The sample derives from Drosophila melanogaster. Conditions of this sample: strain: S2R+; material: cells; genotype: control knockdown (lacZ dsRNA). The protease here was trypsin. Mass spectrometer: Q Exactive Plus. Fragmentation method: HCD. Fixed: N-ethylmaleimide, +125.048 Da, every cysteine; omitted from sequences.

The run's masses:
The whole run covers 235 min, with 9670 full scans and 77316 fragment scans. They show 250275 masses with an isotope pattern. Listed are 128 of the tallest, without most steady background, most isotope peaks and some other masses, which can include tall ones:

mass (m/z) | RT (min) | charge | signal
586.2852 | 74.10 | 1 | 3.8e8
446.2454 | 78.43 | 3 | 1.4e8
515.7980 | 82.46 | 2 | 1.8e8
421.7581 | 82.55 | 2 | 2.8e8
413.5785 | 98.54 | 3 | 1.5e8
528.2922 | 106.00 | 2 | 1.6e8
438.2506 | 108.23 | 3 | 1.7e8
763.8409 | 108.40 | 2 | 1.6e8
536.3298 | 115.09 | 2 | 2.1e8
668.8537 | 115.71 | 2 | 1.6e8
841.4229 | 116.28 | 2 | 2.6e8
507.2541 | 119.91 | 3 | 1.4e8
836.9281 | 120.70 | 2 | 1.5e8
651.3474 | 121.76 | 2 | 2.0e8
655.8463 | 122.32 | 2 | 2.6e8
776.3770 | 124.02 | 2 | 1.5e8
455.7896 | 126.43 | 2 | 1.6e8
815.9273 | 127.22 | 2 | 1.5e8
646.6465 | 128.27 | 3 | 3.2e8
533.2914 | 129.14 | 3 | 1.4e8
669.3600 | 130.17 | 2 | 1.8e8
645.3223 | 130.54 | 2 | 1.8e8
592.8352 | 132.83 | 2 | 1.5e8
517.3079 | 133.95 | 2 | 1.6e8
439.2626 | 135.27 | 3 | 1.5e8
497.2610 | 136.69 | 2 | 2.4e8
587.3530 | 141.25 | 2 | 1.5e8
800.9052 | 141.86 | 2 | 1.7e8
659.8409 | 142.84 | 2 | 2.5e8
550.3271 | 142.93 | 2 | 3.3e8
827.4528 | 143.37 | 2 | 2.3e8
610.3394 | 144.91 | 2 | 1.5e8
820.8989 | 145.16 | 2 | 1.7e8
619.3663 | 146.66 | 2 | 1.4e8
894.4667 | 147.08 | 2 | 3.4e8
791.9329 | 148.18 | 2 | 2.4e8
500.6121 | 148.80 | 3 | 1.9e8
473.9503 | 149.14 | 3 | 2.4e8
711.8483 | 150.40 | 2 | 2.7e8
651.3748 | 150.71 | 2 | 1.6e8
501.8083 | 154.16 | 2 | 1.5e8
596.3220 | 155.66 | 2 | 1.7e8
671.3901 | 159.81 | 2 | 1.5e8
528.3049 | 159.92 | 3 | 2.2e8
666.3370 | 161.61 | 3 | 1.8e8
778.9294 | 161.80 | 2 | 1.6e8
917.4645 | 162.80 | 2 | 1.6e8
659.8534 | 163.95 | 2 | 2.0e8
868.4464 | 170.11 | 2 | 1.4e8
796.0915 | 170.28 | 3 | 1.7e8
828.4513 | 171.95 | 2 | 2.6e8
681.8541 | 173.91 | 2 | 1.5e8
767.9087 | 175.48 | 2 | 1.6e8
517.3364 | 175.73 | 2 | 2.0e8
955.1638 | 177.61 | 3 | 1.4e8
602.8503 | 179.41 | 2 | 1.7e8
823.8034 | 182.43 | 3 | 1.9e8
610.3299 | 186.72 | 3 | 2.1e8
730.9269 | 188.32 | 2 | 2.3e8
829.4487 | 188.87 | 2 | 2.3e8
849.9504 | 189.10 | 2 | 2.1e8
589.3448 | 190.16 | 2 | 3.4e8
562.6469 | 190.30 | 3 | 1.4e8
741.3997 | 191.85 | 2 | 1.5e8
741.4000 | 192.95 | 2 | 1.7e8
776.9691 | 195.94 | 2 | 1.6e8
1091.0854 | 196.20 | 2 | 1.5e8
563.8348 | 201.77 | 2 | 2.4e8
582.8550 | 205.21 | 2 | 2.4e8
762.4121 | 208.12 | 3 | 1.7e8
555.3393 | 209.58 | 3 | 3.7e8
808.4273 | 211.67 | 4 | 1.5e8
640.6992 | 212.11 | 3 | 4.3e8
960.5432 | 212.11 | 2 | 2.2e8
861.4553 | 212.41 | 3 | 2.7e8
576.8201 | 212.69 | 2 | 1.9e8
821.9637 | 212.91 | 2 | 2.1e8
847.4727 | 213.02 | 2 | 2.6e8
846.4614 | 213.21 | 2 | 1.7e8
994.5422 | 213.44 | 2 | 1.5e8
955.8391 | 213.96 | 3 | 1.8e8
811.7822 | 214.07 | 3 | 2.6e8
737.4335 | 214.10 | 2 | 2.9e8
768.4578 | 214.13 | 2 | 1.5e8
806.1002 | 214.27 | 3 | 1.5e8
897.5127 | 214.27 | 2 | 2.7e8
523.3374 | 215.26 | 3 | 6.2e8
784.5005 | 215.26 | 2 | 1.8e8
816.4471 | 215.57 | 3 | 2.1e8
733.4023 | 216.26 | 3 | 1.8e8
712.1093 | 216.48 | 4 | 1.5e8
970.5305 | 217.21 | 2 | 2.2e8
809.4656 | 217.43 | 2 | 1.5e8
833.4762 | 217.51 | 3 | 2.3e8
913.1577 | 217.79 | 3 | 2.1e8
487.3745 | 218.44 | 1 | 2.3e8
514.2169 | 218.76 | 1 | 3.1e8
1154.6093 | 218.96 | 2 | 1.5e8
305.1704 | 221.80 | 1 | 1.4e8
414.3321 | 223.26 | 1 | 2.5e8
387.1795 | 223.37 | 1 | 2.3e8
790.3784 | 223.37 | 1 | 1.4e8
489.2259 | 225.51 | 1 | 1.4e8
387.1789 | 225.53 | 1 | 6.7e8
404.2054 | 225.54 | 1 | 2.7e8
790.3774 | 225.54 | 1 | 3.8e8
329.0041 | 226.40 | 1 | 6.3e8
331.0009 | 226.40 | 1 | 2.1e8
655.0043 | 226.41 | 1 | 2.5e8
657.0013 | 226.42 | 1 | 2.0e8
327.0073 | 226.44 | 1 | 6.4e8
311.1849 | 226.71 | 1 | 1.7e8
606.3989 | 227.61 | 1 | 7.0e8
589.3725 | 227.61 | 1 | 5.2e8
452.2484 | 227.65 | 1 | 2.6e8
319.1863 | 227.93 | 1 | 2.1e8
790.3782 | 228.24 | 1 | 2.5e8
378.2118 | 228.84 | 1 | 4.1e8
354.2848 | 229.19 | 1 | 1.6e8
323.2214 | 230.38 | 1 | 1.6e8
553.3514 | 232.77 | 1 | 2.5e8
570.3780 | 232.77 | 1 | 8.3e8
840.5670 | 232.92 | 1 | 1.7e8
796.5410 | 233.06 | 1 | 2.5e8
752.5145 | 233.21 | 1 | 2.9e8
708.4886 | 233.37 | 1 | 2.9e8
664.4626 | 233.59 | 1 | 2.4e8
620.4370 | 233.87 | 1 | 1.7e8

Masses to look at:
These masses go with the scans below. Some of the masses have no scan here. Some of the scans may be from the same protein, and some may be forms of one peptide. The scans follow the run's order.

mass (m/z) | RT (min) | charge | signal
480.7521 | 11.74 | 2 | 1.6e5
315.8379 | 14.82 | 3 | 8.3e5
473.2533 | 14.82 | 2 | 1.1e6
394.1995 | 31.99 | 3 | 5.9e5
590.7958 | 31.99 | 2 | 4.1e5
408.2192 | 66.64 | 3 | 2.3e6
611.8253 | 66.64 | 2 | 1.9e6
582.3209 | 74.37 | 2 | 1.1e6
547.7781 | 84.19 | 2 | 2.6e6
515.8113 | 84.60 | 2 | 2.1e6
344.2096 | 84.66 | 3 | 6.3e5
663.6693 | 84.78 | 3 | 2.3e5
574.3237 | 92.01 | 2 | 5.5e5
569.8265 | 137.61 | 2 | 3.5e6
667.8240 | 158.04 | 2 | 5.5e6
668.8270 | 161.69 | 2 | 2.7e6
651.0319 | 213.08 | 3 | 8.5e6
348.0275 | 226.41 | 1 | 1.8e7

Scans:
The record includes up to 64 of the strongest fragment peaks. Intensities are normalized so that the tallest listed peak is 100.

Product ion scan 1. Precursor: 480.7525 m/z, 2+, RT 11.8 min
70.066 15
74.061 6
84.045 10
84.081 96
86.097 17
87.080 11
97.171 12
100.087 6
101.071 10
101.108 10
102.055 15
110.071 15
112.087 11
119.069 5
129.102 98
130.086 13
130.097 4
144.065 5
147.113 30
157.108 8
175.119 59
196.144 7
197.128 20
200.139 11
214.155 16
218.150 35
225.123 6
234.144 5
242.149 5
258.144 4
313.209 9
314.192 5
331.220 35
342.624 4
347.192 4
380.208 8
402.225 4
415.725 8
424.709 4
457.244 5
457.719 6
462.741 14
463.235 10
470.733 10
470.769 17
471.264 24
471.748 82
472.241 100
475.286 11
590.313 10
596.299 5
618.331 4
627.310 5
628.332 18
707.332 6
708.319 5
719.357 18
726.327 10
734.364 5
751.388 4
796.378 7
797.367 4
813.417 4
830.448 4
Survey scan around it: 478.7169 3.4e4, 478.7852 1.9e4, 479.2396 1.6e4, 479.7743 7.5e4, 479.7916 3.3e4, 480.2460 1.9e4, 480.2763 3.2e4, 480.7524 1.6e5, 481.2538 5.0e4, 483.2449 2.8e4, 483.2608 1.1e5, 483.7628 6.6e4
Peptide call: QLEDKEAK (0.98)
From: DNA repair protein RAD50 (rad50, Q9W252)
Fragment assignments: immonium E-H2O 84.05, immonium K-NH3 84.08, immonium L/I 86.10, a1 101.07, immonium K 101.11, immonium E 102.06, y1-H2O 129.10, y1-NH3 130.09, y1 147.11, y2-H2O 200.14, a2 214.16, y2 218.15, b2-NH3 225.12, b2 242.15, y3 347.19, p-H2O++ 471.75, p-NH3++ 472.24, y4 475.29, y5 590.31, b5-H2O 596.30, y6 719.36, b6-NH3 726.33, b7-H2O 796.38, b7-NH3 797.37

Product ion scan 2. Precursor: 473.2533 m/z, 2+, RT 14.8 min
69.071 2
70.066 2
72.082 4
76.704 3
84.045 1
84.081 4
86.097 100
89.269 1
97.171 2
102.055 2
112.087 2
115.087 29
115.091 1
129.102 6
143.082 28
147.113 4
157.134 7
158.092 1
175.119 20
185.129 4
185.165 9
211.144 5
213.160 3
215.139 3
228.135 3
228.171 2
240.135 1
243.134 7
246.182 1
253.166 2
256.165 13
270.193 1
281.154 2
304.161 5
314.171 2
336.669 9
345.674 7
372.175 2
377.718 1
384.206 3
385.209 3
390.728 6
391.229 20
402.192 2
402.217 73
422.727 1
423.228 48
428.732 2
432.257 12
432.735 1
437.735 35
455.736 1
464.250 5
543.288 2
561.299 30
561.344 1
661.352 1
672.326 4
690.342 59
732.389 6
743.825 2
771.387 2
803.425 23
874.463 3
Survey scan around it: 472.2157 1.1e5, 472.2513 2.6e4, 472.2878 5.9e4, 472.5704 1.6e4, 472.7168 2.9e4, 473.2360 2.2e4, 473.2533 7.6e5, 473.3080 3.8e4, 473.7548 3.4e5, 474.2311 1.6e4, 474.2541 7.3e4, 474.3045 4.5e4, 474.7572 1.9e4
Peptide call: AAIEEKER (0.99)
From: DNA repair protein RAD50 (rad50, Q9W252)
Fragment assignments: immonium E-H2O 84.05, immonium K-NH3 84.08, immonium L/I 86.10, immonium E 102.06, immonium R-NH3 112.09, a2 115.09, b2 143.08, AI-CO internal 157.13, y1-NH3 158.09, y1 175.12, AI internal 185.13, IE-CO internal 215.14, a3 228.17, IE internal 243.13, b3 256.17, y4++ 281.15, y2 304.16, AIE internal 314.17, y5-H2O++ 336.67, y5++ 345.67, IEE internal 372.18, b4 385.21, y6++ 402.22, y7-H2O++ 428.73, y3 432.26, y7++ 437.74, p-H2O++ 464.25, y4-H2O 543.29, y4 561.30, y5-H2O 672.33, y5 690.34, b7 771.39, y6 803.43, y7 874.46

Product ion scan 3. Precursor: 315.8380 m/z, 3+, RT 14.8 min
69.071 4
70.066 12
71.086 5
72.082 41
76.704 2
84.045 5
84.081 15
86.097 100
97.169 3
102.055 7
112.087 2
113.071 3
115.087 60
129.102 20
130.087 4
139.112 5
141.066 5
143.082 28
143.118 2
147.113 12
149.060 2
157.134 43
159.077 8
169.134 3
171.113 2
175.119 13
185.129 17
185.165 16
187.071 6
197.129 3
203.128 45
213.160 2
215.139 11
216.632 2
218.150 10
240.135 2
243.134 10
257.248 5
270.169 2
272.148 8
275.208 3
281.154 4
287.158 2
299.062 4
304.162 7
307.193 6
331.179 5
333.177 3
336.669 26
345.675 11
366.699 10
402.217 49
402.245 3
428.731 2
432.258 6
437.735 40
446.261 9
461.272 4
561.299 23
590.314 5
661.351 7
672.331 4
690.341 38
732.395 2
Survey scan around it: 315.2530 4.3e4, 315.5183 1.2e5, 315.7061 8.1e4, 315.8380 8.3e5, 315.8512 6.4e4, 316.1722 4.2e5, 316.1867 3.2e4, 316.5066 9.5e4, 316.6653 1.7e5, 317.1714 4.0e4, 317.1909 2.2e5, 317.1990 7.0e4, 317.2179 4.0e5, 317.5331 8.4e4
Same neutral mass as scan 2, at another charge and at about the same time. Recurring here: that scan's y2, y3, y4, y4++, y5, y5++, y6++ and y7++.
Peptide call: AAIEEKER (0.99)
From: DNA repair protein RAD50 (rad50, Q9W252)
Fragment assignments: immonium E-H2O 84.05, immonium K-NH3 84.08, immonium L/I 86.10, immonium E 102.06, immonium R-NH3 112.09, a2 115.09, b2 143.08, AI-CO internal 157.13, y1 175.12, AI internal 185.13, IE-CO internal 215.14, y3++ 216.63, IE internal 243.13, y4-H2O++ 272.15, y4++ 281.15, y2 304.16, y5-H2O++ 336.67, y5++ 345.68, y6++ 402.22, y7-H2O++ 428.73, y3 432.26, y7++ 437.74, y4 561.30, y5-H2O 672.33, y5 690.34

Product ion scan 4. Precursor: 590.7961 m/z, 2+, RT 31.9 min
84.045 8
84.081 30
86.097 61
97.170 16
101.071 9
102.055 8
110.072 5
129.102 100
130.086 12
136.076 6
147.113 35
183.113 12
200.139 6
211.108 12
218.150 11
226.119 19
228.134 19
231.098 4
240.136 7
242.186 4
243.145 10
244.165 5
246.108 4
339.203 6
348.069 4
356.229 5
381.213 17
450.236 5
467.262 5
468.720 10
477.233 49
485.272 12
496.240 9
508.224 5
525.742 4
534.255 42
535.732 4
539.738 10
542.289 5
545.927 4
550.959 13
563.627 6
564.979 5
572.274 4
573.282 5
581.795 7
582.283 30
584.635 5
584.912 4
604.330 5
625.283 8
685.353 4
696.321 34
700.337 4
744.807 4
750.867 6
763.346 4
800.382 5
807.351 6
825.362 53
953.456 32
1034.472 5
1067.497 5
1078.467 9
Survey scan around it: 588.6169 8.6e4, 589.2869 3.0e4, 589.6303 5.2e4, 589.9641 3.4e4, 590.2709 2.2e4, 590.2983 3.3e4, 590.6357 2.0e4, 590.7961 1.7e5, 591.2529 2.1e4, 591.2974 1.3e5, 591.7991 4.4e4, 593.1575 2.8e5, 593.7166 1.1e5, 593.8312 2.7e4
Peptide call: LNKEAEDYAK (0.99)
From: DNA repair protein RAD50 (rad50, Q9W252)
Fragment assignments: immonium E-H2O 84.05, immonium K-NH3 84.08, immonium L/I 86.10, immonium E 102.06, y1-H2O 129.10, y1-NH3 130.09, immonium Y 136.08, y1 147.11, a2 200.14, b2-NH3 211.11, y2 218.15, b2 228.13, NK internal 243.15, b3-NH3 339.20, b3 356.23, y3 381.21, b4-H2O 467.26, y8-NH3++ 468.72, y8++ 477.23, b4 485.27, y4 496.24, y9-NH3++ 525.74, y9++ 534.26, p-H2O++ 581.80, p-NH3++ 582.28, y5 625.28, b6 685.35, y6 696.32, b7 800.38, y7-H2O 807.35, y7 825.36, y8 953.46, b9 1034.47, y9 1067.50

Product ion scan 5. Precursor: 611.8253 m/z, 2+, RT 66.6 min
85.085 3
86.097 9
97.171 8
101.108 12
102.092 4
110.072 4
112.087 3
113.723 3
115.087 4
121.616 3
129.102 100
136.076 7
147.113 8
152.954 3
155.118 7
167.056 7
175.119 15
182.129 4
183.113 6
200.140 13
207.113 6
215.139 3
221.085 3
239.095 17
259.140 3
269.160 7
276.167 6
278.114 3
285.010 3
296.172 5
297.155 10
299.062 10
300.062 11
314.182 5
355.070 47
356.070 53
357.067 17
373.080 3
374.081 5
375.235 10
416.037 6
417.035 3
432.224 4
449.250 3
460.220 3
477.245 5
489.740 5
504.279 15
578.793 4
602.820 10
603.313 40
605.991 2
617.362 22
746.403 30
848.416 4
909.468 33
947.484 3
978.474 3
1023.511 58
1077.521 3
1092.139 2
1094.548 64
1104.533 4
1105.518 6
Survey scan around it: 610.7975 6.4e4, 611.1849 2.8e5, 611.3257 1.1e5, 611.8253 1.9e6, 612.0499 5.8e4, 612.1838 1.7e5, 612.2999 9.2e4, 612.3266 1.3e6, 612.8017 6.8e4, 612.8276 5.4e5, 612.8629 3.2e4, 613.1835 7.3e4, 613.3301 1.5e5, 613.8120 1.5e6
Peptide call: KANYEIEVTR (0.99)
From: DNA repair protein RAD50 (rad50, Q9W252)
Fragment assignments: immonium L/I 86.10, a1 101.11, immonium R-NH3 112.09, immonium Y 136.08, y1 175.12, b2-H2O 182.13, b2-NH3 183.11, b2 200.14, y2-NH3 259.14, y2 276.17, NY internal 278.11, b3-H2O 296.17, b3-NH3 297.16, b3 314.18, y3 375.24, a4 449.25, b4-NH3 460.22, b4 477.25, y4 504.28, p-H2O++ 602.82, p-NH3++ 603.31, y5 617.36, y6 746.40, b7 848.42, y7 909.47, b8 947.48, y8 1023.51, y9-NH3 1077.52, y9 1094.55

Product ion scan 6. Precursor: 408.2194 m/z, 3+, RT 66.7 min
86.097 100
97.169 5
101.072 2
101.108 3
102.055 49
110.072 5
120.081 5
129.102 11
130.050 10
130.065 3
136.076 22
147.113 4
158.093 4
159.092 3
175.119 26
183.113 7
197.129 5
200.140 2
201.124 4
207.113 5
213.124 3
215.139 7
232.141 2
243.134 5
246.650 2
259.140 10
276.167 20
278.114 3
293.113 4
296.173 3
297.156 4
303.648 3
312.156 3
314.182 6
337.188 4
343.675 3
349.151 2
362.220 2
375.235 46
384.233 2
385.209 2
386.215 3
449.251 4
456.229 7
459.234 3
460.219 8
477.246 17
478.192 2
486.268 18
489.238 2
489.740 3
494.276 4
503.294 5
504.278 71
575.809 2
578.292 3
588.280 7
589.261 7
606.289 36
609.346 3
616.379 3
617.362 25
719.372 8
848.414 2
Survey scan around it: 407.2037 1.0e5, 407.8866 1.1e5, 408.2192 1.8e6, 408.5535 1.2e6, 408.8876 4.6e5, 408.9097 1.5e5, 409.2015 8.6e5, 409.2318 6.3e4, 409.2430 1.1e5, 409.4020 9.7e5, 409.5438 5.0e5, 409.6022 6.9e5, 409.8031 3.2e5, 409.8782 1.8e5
Same neutral mass as scan 5, at another charge and at about the same time. Shared peaks include that scan's b3, b4, b7, y1, y2, y3, y4 and y5.
Peptide call: KANYEIEVTR (0.99)
From: DNA repair protein RAD50 (rad50, Q9W252)
Fragment assignments: immonium L/I 86.10, a1 101.11, immonium E 102.06, immonium Y 136.08, y1-NH3 158.09, y1 175.12, b2-NH3 183.11, b2 200.14, VT internal 201.12, EI-CO internal 215.14, EI internal 243.13, y2-NH3 259.14, y2 276.17, NY internal 278.11, YE internal 293.11, b3-H2O 296.17, b3-NH3 297.16, b5++ 303.65, b3 314.18, ANY internal 349.15, y3 375.24, a4 449.25, b4-H2O 459.23, b4-NH3 460.22, b4 477.25, ANYE internal 478.19, y4-H2O 486.27, y4 504.28, a5 578.29, b5-H2O 588.28, b5-NH3 589.26, b5 606.29, y5 617.36, b6 719.37, b7 848.41

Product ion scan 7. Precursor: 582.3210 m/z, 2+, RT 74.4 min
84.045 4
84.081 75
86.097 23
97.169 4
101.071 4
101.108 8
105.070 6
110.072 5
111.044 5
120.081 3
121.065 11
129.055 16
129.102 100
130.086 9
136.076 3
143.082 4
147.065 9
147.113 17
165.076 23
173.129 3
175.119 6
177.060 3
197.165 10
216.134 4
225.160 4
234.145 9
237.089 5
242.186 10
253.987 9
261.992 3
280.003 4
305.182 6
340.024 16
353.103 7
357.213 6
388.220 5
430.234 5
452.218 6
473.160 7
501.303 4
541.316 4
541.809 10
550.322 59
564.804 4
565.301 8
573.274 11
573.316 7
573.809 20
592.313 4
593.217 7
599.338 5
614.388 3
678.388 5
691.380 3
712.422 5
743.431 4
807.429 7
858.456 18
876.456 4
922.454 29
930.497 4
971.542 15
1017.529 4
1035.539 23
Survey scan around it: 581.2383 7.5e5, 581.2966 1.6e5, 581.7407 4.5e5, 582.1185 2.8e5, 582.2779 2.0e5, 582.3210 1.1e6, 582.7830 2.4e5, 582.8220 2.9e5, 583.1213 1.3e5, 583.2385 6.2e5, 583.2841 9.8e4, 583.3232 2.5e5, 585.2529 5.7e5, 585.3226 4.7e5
Peptide call: KLDEIIM(+15.99)ASK (0.99)
From: DNA repair protein RAD50 (rad50, Q9W252)
Fragment assignments: immonium E-H2O 84.05, immonium K-NH3 84.08, immonium L/I 86.10, a1 101.11, y1-H2O 129.10, y1-NH3 130.09, y1 147.11, y2-H2O 216.13, b2-NH3 225.16, y2 234.15, b2 242.19, y3 305.18, b3 357.21, y4-CH4SO 388.22, b7++ 430.23, y4 452.22, y5-CH4SO 501.30, p-CH4SO++ 550.32, y5 565.30, p-H2O++ 573.32, p-NH3++ 573.81, b5 599.34, y6-CH4SO 614.39, y6 678.39, b6 712.42, y7-CH4SO 743.43, y7 807.43, y8-CH4SO 858.46, y8 922.45, b8 930.50, y9-CH4SO 971.54, b9 1017.53, y9 1035.54

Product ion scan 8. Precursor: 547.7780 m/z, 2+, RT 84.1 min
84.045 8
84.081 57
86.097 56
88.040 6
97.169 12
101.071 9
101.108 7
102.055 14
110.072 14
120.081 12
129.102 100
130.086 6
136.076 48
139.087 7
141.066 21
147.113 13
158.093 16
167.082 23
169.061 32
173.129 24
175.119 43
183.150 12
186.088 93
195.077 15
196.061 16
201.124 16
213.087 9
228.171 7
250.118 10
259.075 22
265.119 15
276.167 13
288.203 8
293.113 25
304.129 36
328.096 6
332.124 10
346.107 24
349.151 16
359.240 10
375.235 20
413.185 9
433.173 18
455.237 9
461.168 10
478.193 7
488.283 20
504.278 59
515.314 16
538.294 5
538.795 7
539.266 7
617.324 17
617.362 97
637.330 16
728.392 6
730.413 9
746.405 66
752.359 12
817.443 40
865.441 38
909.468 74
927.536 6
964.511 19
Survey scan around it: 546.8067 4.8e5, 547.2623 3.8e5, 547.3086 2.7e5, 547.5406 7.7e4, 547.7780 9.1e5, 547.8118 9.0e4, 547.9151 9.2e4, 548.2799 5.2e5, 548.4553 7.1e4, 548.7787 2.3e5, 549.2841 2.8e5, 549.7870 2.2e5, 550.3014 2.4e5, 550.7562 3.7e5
Compared with scan 5, this peptide measures about 128.09 Da lighter. The peaks in common include scan 5's y1, y2, y3, y4, y5, y6 and y7. Moved by the same mass: scan 5's b3 to 186.09 (b2 here), b4 to 349.15 (b3 here).
Peptide call: ANYEIEVTR (0.99)
From: DNA repair protein RAD50 (rad50, Q9W252)
Fragment assignments: immonium E-H2O 84.05, immonium L/I 86.10, immonium E 102.06, immonium Y 136.08, a2 158.09, b2-NH3 169.06, VT-CO internal 173.13, y1 175.12, b2 186.09, VT internal 201.12, YE-CO internal 265.12, y2 276.17, YE internal 293.11, b3-NH3 332.12, b3 349.15, y3 375.24, y7++ 455.24, b4-NH3 461.17, b4 478.19, y4 504.28, p-NH3++ 539.27, y5 617.36, y6-H2O 728.39, y6 746.41, y7 909.47
Another precursor seems to contribute: EM(+15.99)SLEEAIR [z=2] - y2 288.20, y3 359.24, y4 488.28, y5 617.32, y6 730.41, y7 817.44

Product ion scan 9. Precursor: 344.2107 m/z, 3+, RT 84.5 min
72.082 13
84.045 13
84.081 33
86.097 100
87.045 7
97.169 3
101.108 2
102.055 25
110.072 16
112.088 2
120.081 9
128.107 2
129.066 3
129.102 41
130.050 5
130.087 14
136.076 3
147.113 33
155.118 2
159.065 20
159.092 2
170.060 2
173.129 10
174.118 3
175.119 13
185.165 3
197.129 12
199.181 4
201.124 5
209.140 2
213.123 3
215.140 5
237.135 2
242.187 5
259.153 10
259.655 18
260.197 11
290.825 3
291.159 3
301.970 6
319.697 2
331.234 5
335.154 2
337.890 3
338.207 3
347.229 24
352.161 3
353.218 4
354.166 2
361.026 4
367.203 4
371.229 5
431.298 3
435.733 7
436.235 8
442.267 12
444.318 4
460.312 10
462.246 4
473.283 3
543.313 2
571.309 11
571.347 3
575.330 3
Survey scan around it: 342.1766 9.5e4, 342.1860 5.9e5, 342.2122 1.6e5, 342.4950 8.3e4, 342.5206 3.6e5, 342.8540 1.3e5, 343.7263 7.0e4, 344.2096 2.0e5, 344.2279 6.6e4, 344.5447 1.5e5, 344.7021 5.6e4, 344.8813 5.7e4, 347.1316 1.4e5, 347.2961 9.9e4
Peptide call: KLEAEISLK (0.99)
From: DNA repair protein RAD50 (rad50, Q9W252)
Fragment assignments: immonium E-H2O 84.05, immonium K-NH3 84.08, immonium L/I 86.10, a1 101.11, immonium E 102.06, y1-H2O 129.10, y1-NH3 130.09, y1 147.11, IS-CO internal 173.13, y3++ 174.12, IS internal 201.12, b4-NH3++ 213.12, b2 242.19, y2 260.20, p-H2O+++ 338.21, y3 347.23, b3-H2O 353.22, b3 371.23, b4 442.27, y4 460.31, a5 543.31, b5 571.31, y5-H2O 571.35

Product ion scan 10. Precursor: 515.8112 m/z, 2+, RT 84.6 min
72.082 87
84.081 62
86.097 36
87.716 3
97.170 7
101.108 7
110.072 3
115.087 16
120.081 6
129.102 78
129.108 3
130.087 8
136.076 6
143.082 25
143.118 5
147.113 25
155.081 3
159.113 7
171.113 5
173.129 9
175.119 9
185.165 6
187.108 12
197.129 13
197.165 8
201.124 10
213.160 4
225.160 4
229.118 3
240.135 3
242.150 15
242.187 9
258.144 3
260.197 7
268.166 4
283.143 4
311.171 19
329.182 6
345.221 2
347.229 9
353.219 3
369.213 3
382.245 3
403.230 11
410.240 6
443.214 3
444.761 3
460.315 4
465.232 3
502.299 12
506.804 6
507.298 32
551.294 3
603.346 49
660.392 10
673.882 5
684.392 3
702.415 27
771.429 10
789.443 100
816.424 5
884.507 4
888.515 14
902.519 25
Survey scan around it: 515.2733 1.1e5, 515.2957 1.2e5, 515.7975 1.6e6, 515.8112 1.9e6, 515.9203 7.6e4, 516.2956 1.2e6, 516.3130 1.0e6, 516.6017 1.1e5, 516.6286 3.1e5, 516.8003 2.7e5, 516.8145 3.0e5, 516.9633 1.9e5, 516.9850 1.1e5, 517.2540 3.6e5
The same neutral mass as scan 9, at another charge and at about the same time. Recurring here: scan 9's b2, y1, y2, y3 and y4.
Peptide call: KLEAEISLK (0.99)
From: DNA repair protein RAD50 (rad50, Q9W252)
Fragment assignments: immonium K-NH3 84.08, immonium L/I 86.10, a1 101.11, y1-H2O 129.10, y1-NH3 130.09, y1 147.11, b2-NH3 225.16, b2 242.19, y2 260.20, y3 347.23, b3-H2O 353.22, LEAE internal 443.21, y4 460.32, p-H2O++ 506.80, p-NH3++ 507.30, y6 660.39, b6 684.39, b7 771.43, y7 789.44, b8 884.51, y8 902.52
Another precursor seems to contribute: AAVSVTVVER [z=2] - b2 143.08, y1 175.12, b3 242.15, b4 329.18, y3 403.23, y4 502.30, y5 603.35, y6 702.42, y8 888.52

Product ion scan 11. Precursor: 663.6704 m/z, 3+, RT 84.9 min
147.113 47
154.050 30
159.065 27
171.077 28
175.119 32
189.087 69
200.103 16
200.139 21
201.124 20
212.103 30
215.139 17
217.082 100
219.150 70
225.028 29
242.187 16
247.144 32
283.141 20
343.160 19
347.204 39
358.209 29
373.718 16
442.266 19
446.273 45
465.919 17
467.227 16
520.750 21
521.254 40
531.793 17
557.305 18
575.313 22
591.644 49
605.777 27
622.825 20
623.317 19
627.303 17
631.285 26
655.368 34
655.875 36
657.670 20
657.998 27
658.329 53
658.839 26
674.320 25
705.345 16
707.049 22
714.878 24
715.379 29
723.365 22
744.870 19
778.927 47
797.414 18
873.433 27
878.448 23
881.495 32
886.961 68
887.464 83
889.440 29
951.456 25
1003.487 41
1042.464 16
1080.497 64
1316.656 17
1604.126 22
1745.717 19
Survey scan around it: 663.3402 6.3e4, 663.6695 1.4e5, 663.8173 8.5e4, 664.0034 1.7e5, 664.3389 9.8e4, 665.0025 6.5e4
Peptide call: SESEKLAQLNSKYNSYK (0.99)
From: DNA repair protein RAD50 (rad50, Q9W252)
Fragment assignments: y1 147.11, a2 189.09, b2 217.08, y15+++ 591.64, y10++ 622.83, p-H2O+++ 657.67, p-NH3+++ 658.00, y11++ 658.33, y5 674.32, y12++ 714.88, y12++ iso1 715.38, y13++ 778.93, b8 873.43, y15-NH3++ 878.45, y15++ 886.96, y15++ iso1 887.46, y7 889.44, y8 1003.49
Another precursor seems to contribute: AKLEIDGEERSEASDETDTEVATR [z=4] - y1 175.12, b2 200.14, y3 347.20, b4 442.27, y4 446.27, y5 575.31

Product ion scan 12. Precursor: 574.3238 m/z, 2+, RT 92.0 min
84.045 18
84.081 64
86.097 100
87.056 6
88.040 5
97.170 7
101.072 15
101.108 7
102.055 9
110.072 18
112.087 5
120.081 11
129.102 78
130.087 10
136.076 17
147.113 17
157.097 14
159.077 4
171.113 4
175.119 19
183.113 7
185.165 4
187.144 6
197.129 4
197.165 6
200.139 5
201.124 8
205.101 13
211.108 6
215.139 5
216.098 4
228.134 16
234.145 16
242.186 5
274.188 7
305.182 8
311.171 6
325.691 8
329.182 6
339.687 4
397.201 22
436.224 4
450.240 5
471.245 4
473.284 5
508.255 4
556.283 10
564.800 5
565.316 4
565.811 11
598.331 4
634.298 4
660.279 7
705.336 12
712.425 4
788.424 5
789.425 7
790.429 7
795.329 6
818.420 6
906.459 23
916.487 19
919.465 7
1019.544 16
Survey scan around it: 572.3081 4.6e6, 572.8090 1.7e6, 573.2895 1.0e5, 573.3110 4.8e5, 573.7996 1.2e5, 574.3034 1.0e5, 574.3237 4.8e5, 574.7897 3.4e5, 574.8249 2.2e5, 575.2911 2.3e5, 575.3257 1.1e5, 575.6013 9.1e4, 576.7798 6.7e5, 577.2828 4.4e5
Against scan 7, the neutral mass is about 15.99 Da lighter. The peaks in common include that scan's b2, b6, y1, y2 and y3. Moved by the same mass: scan 7's y4 to 436.22, y8 to 906.46, y9 to 1019.54.
Peptide call: KLDEIIMASK (0.99)
From: DNA repair protein RAD50 (rad50, Q9W252)
Fragment assignments: immonium E-H2O 84.05, immonium K-NH3 84.08, immonium L/I 86.10, immonium D 88.04, a1 101.11, immonium E 102.06, y1-H2O 129.10, y1-NH3 130.09, y1 147.11, y2 234.15, b2 242.19, y3 305.18, y4 436.22, LDEI internal 471.25, p-H2O++ 565.32, p-NH3++ 565.81, b6 712.43, y8 906.46, y9 1019.54

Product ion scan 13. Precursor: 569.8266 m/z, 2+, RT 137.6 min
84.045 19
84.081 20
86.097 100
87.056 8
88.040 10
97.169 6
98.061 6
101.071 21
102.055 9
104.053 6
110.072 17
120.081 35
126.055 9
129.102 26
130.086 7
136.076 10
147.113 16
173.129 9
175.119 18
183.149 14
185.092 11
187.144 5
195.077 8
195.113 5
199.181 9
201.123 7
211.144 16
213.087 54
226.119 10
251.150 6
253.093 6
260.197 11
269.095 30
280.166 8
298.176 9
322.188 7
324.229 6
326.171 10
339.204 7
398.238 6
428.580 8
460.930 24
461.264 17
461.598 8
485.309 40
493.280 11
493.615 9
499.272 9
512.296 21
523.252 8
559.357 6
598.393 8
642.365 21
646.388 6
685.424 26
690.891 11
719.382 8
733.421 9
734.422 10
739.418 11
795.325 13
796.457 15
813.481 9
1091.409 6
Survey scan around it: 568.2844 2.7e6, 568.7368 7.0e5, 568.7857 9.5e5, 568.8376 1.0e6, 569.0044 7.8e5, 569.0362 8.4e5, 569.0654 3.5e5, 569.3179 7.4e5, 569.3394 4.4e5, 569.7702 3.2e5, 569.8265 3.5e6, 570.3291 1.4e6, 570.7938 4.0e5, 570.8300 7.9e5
Peptide call: (+26.02)-EGLQSLPQLK (0.85)
From: DNA repair protein RAD50 (rad50, Q9W252)
Fragment assignments: immonium E-H2O 84.05, immonium K-NH3 84.08, immonium L/I 86.10, immonium Q 101.07, immonium E 102.06, y1-H2O 129.10, y1-NH3 130.09, y1 147.11, a2 185.09, b2-H2O 195.08, b2 213.09, y2 260.20, a3 298.18, b3 326.17, LPQ internal 339.20, y7-H2O++ 398.24, y4 485.31, b5-H2O 523.25, y5 598.39, y6 685.42, y7-NH3 796.46, y7 813.48

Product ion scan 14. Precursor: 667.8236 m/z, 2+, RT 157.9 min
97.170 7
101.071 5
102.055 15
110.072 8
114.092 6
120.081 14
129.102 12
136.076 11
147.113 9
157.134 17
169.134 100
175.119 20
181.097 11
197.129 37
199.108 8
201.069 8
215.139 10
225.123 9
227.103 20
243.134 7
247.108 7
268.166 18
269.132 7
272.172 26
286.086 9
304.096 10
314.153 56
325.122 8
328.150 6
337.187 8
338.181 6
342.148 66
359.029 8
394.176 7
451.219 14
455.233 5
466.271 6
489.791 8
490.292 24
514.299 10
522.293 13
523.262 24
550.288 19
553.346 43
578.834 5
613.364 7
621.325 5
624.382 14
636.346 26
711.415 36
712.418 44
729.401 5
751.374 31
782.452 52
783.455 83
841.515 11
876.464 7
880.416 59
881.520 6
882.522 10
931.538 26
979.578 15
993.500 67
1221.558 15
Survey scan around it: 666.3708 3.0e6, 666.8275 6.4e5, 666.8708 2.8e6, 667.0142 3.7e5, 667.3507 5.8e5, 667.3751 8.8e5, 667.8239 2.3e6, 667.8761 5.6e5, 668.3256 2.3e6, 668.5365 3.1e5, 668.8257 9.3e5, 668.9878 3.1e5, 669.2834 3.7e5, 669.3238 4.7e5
Peptide call: LCIEDLGQYR (0.99)
From: DNA repair protein RAD50 (rad50, Q9W252)
Fragment assignments: immonium Q 101.07, immonium E 102.06, immonium Y 136.08, y1 175.12, a2 314.15, y2 338.18, b2 342.15, b3 455.23, y4 523.26, y5 636.35, y6 751.37, y7 880.42, y8 993.50, y9 1221.56

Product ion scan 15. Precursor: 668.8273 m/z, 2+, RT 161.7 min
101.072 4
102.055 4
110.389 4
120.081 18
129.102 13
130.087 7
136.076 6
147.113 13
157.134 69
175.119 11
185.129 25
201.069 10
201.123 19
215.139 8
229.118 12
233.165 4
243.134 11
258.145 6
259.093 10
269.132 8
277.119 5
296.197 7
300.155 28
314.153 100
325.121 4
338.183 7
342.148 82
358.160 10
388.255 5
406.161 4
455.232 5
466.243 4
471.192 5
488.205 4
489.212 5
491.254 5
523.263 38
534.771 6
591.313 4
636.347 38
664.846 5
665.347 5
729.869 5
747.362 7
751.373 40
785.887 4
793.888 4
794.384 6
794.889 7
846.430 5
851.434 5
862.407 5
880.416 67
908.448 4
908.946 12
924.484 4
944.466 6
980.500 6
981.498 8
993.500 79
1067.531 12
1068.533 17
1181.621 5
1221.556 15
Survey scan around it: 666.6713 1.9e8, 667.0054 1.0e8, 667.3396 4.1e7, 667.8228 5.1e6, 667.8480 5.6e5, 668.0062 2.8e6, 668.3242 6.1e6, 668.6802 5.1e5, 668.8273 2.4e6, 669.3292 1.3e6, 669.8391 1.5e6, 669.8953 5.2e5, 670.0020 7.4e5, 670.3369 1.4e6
Peptide call: LCIEDLGQYR via the M+2 peak (0.99)
From: DNA repair protein RAD50 (rad50, Q9W252)
Fragment assignments: immonium Q 101.07, immonium E 102.06, immonium Y 136.08, y1 175.12, DL-CO internal 201.12, IE-CO internal 215.14, DL internal 229.12, IE internal 243.13, a2 314.15, y2 338.18, b2 342.15, IED internal 358.16, b3 455.23, y3 466.24, CIE internal 471.19, y4 523.26, y5 636.35, y6 751.37, y7-H2O 862.41, y7 880.42, y8 993.50, y9 1221.56

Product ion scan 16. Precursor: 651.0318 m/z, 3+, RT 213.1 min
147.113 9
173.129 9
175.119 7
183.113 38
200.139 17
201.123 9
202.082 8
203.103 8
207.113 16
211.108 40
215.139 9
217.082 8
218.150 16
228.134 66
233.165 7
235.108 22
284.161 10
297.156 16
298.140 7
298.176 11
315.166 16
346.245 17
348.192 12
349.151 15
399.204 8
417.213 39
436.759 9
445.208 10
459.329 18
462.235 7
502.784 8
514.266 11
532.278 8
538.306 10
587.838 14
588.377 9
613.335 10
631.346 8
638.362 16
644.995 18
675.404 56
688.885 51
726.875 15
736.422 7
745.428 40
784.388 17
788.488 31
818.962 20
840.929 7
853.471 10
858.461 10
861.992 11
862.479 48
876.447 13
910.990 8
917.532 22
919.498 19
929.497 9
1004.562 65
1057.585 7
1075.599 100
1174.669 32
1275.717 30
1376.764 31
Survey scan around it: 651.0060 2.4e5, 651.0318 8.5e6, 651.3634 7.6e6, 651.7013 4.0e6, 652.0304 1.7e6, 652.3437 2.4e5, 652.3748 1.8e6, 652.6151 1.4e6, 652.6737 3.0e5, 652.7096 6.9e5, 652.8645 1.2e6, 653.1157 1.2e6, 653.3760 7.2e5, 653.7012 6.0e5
Peptide call: LNSFLTTVASEISELKAK (0.99)
From: DNA repair protein RAD50 (rad50, Q9W252)
Fragment assignments: y1 147.11, a2 200.14, y2-NH3 201.12, NS internal 202.08, TT internal 203.10, SF-CO internal 207.11, b2-NH3 211.11, LT internal 215.14, SE internal 217.08, y2 218.15, b2 228.13, SF internal 235.11, b3-H2O 297.16, b3-NH3 298.14, b3 315.17, y3 346.25, SFL internal 348.19, NSF internal 349.15, b4-NH3 445.21, y4 459.33, b4 462.24, y9++ 502.78, y10++ 538.31, y11++ 587.84, y5 588.38, y17+++ 613.34, y12++ 638.36, y6 675.40, y13++ 688.89, y14-H2O++ 736.42, y14++ 745.43, y7 788.49, y15++ 818.96, y16-H2O++ 853.47, y16++ 862.48, y17-NH3++ 910.99, y8 917.53, y17++ 919.50, y9 1004.56, y10-H2O 1057.59, y10 1075.60, y11 1174.67, y12 1275.72, y13 1376.76

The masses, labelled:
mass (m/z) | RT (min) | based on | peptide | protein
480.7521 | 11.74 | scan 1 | QLEDKEAK | rad50
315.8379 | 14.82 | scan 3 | AAIEEKER | rad50
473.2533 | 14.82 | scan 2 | AAIEEKER | rad50
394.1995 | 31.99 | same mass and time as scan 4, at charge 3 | LNKEAEDYAK | rad50
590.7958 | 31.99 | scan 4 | LNKEAEDYAK | rad50
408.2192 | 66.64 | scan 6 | KANYEIEVTR | rad50
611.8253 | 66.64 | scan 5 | KANYEIEVTR | rad50
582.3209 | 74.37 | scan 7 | KLDEIIM(+15.99)ASK | rad50
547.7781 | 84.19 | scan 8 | ANYEIEVTR | rad50
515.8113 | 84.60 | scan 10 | KLEAEISLK | rad50
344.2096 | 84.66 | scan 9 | KLEAEISLK | rad50
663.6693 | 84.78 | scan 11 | SESEKLAQLNSKYNSYK | rad50
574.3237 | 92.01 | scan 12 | KLDEIIMASK | rad50
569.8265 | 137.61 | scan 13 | (+26.02)-EGLQSLPQLK | rad50
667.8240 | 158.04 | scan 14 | LCIEDLGQYR | rad50
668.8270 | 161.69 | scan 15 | LCIEDLGQYR via the M+2 peak | rad50
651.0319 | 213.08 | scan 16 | LNSFLTTVASEISELKAK | rad50
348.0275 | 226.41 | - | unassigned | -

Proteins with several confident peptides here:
- Scans 1, 2, 3, 4, 5, 6, 7, 8, 9, 10, 11, 12, 13, 14, 15 and 16: 11 peptides of DNA repair protein RAD50 (rad50, Q9W252). These scans cover residues 886-895, 901-918, 928-935, 939-955, 964-973, 982-991, 996-1004, 1033-1040 and 1113-1132 of its 1318 residues.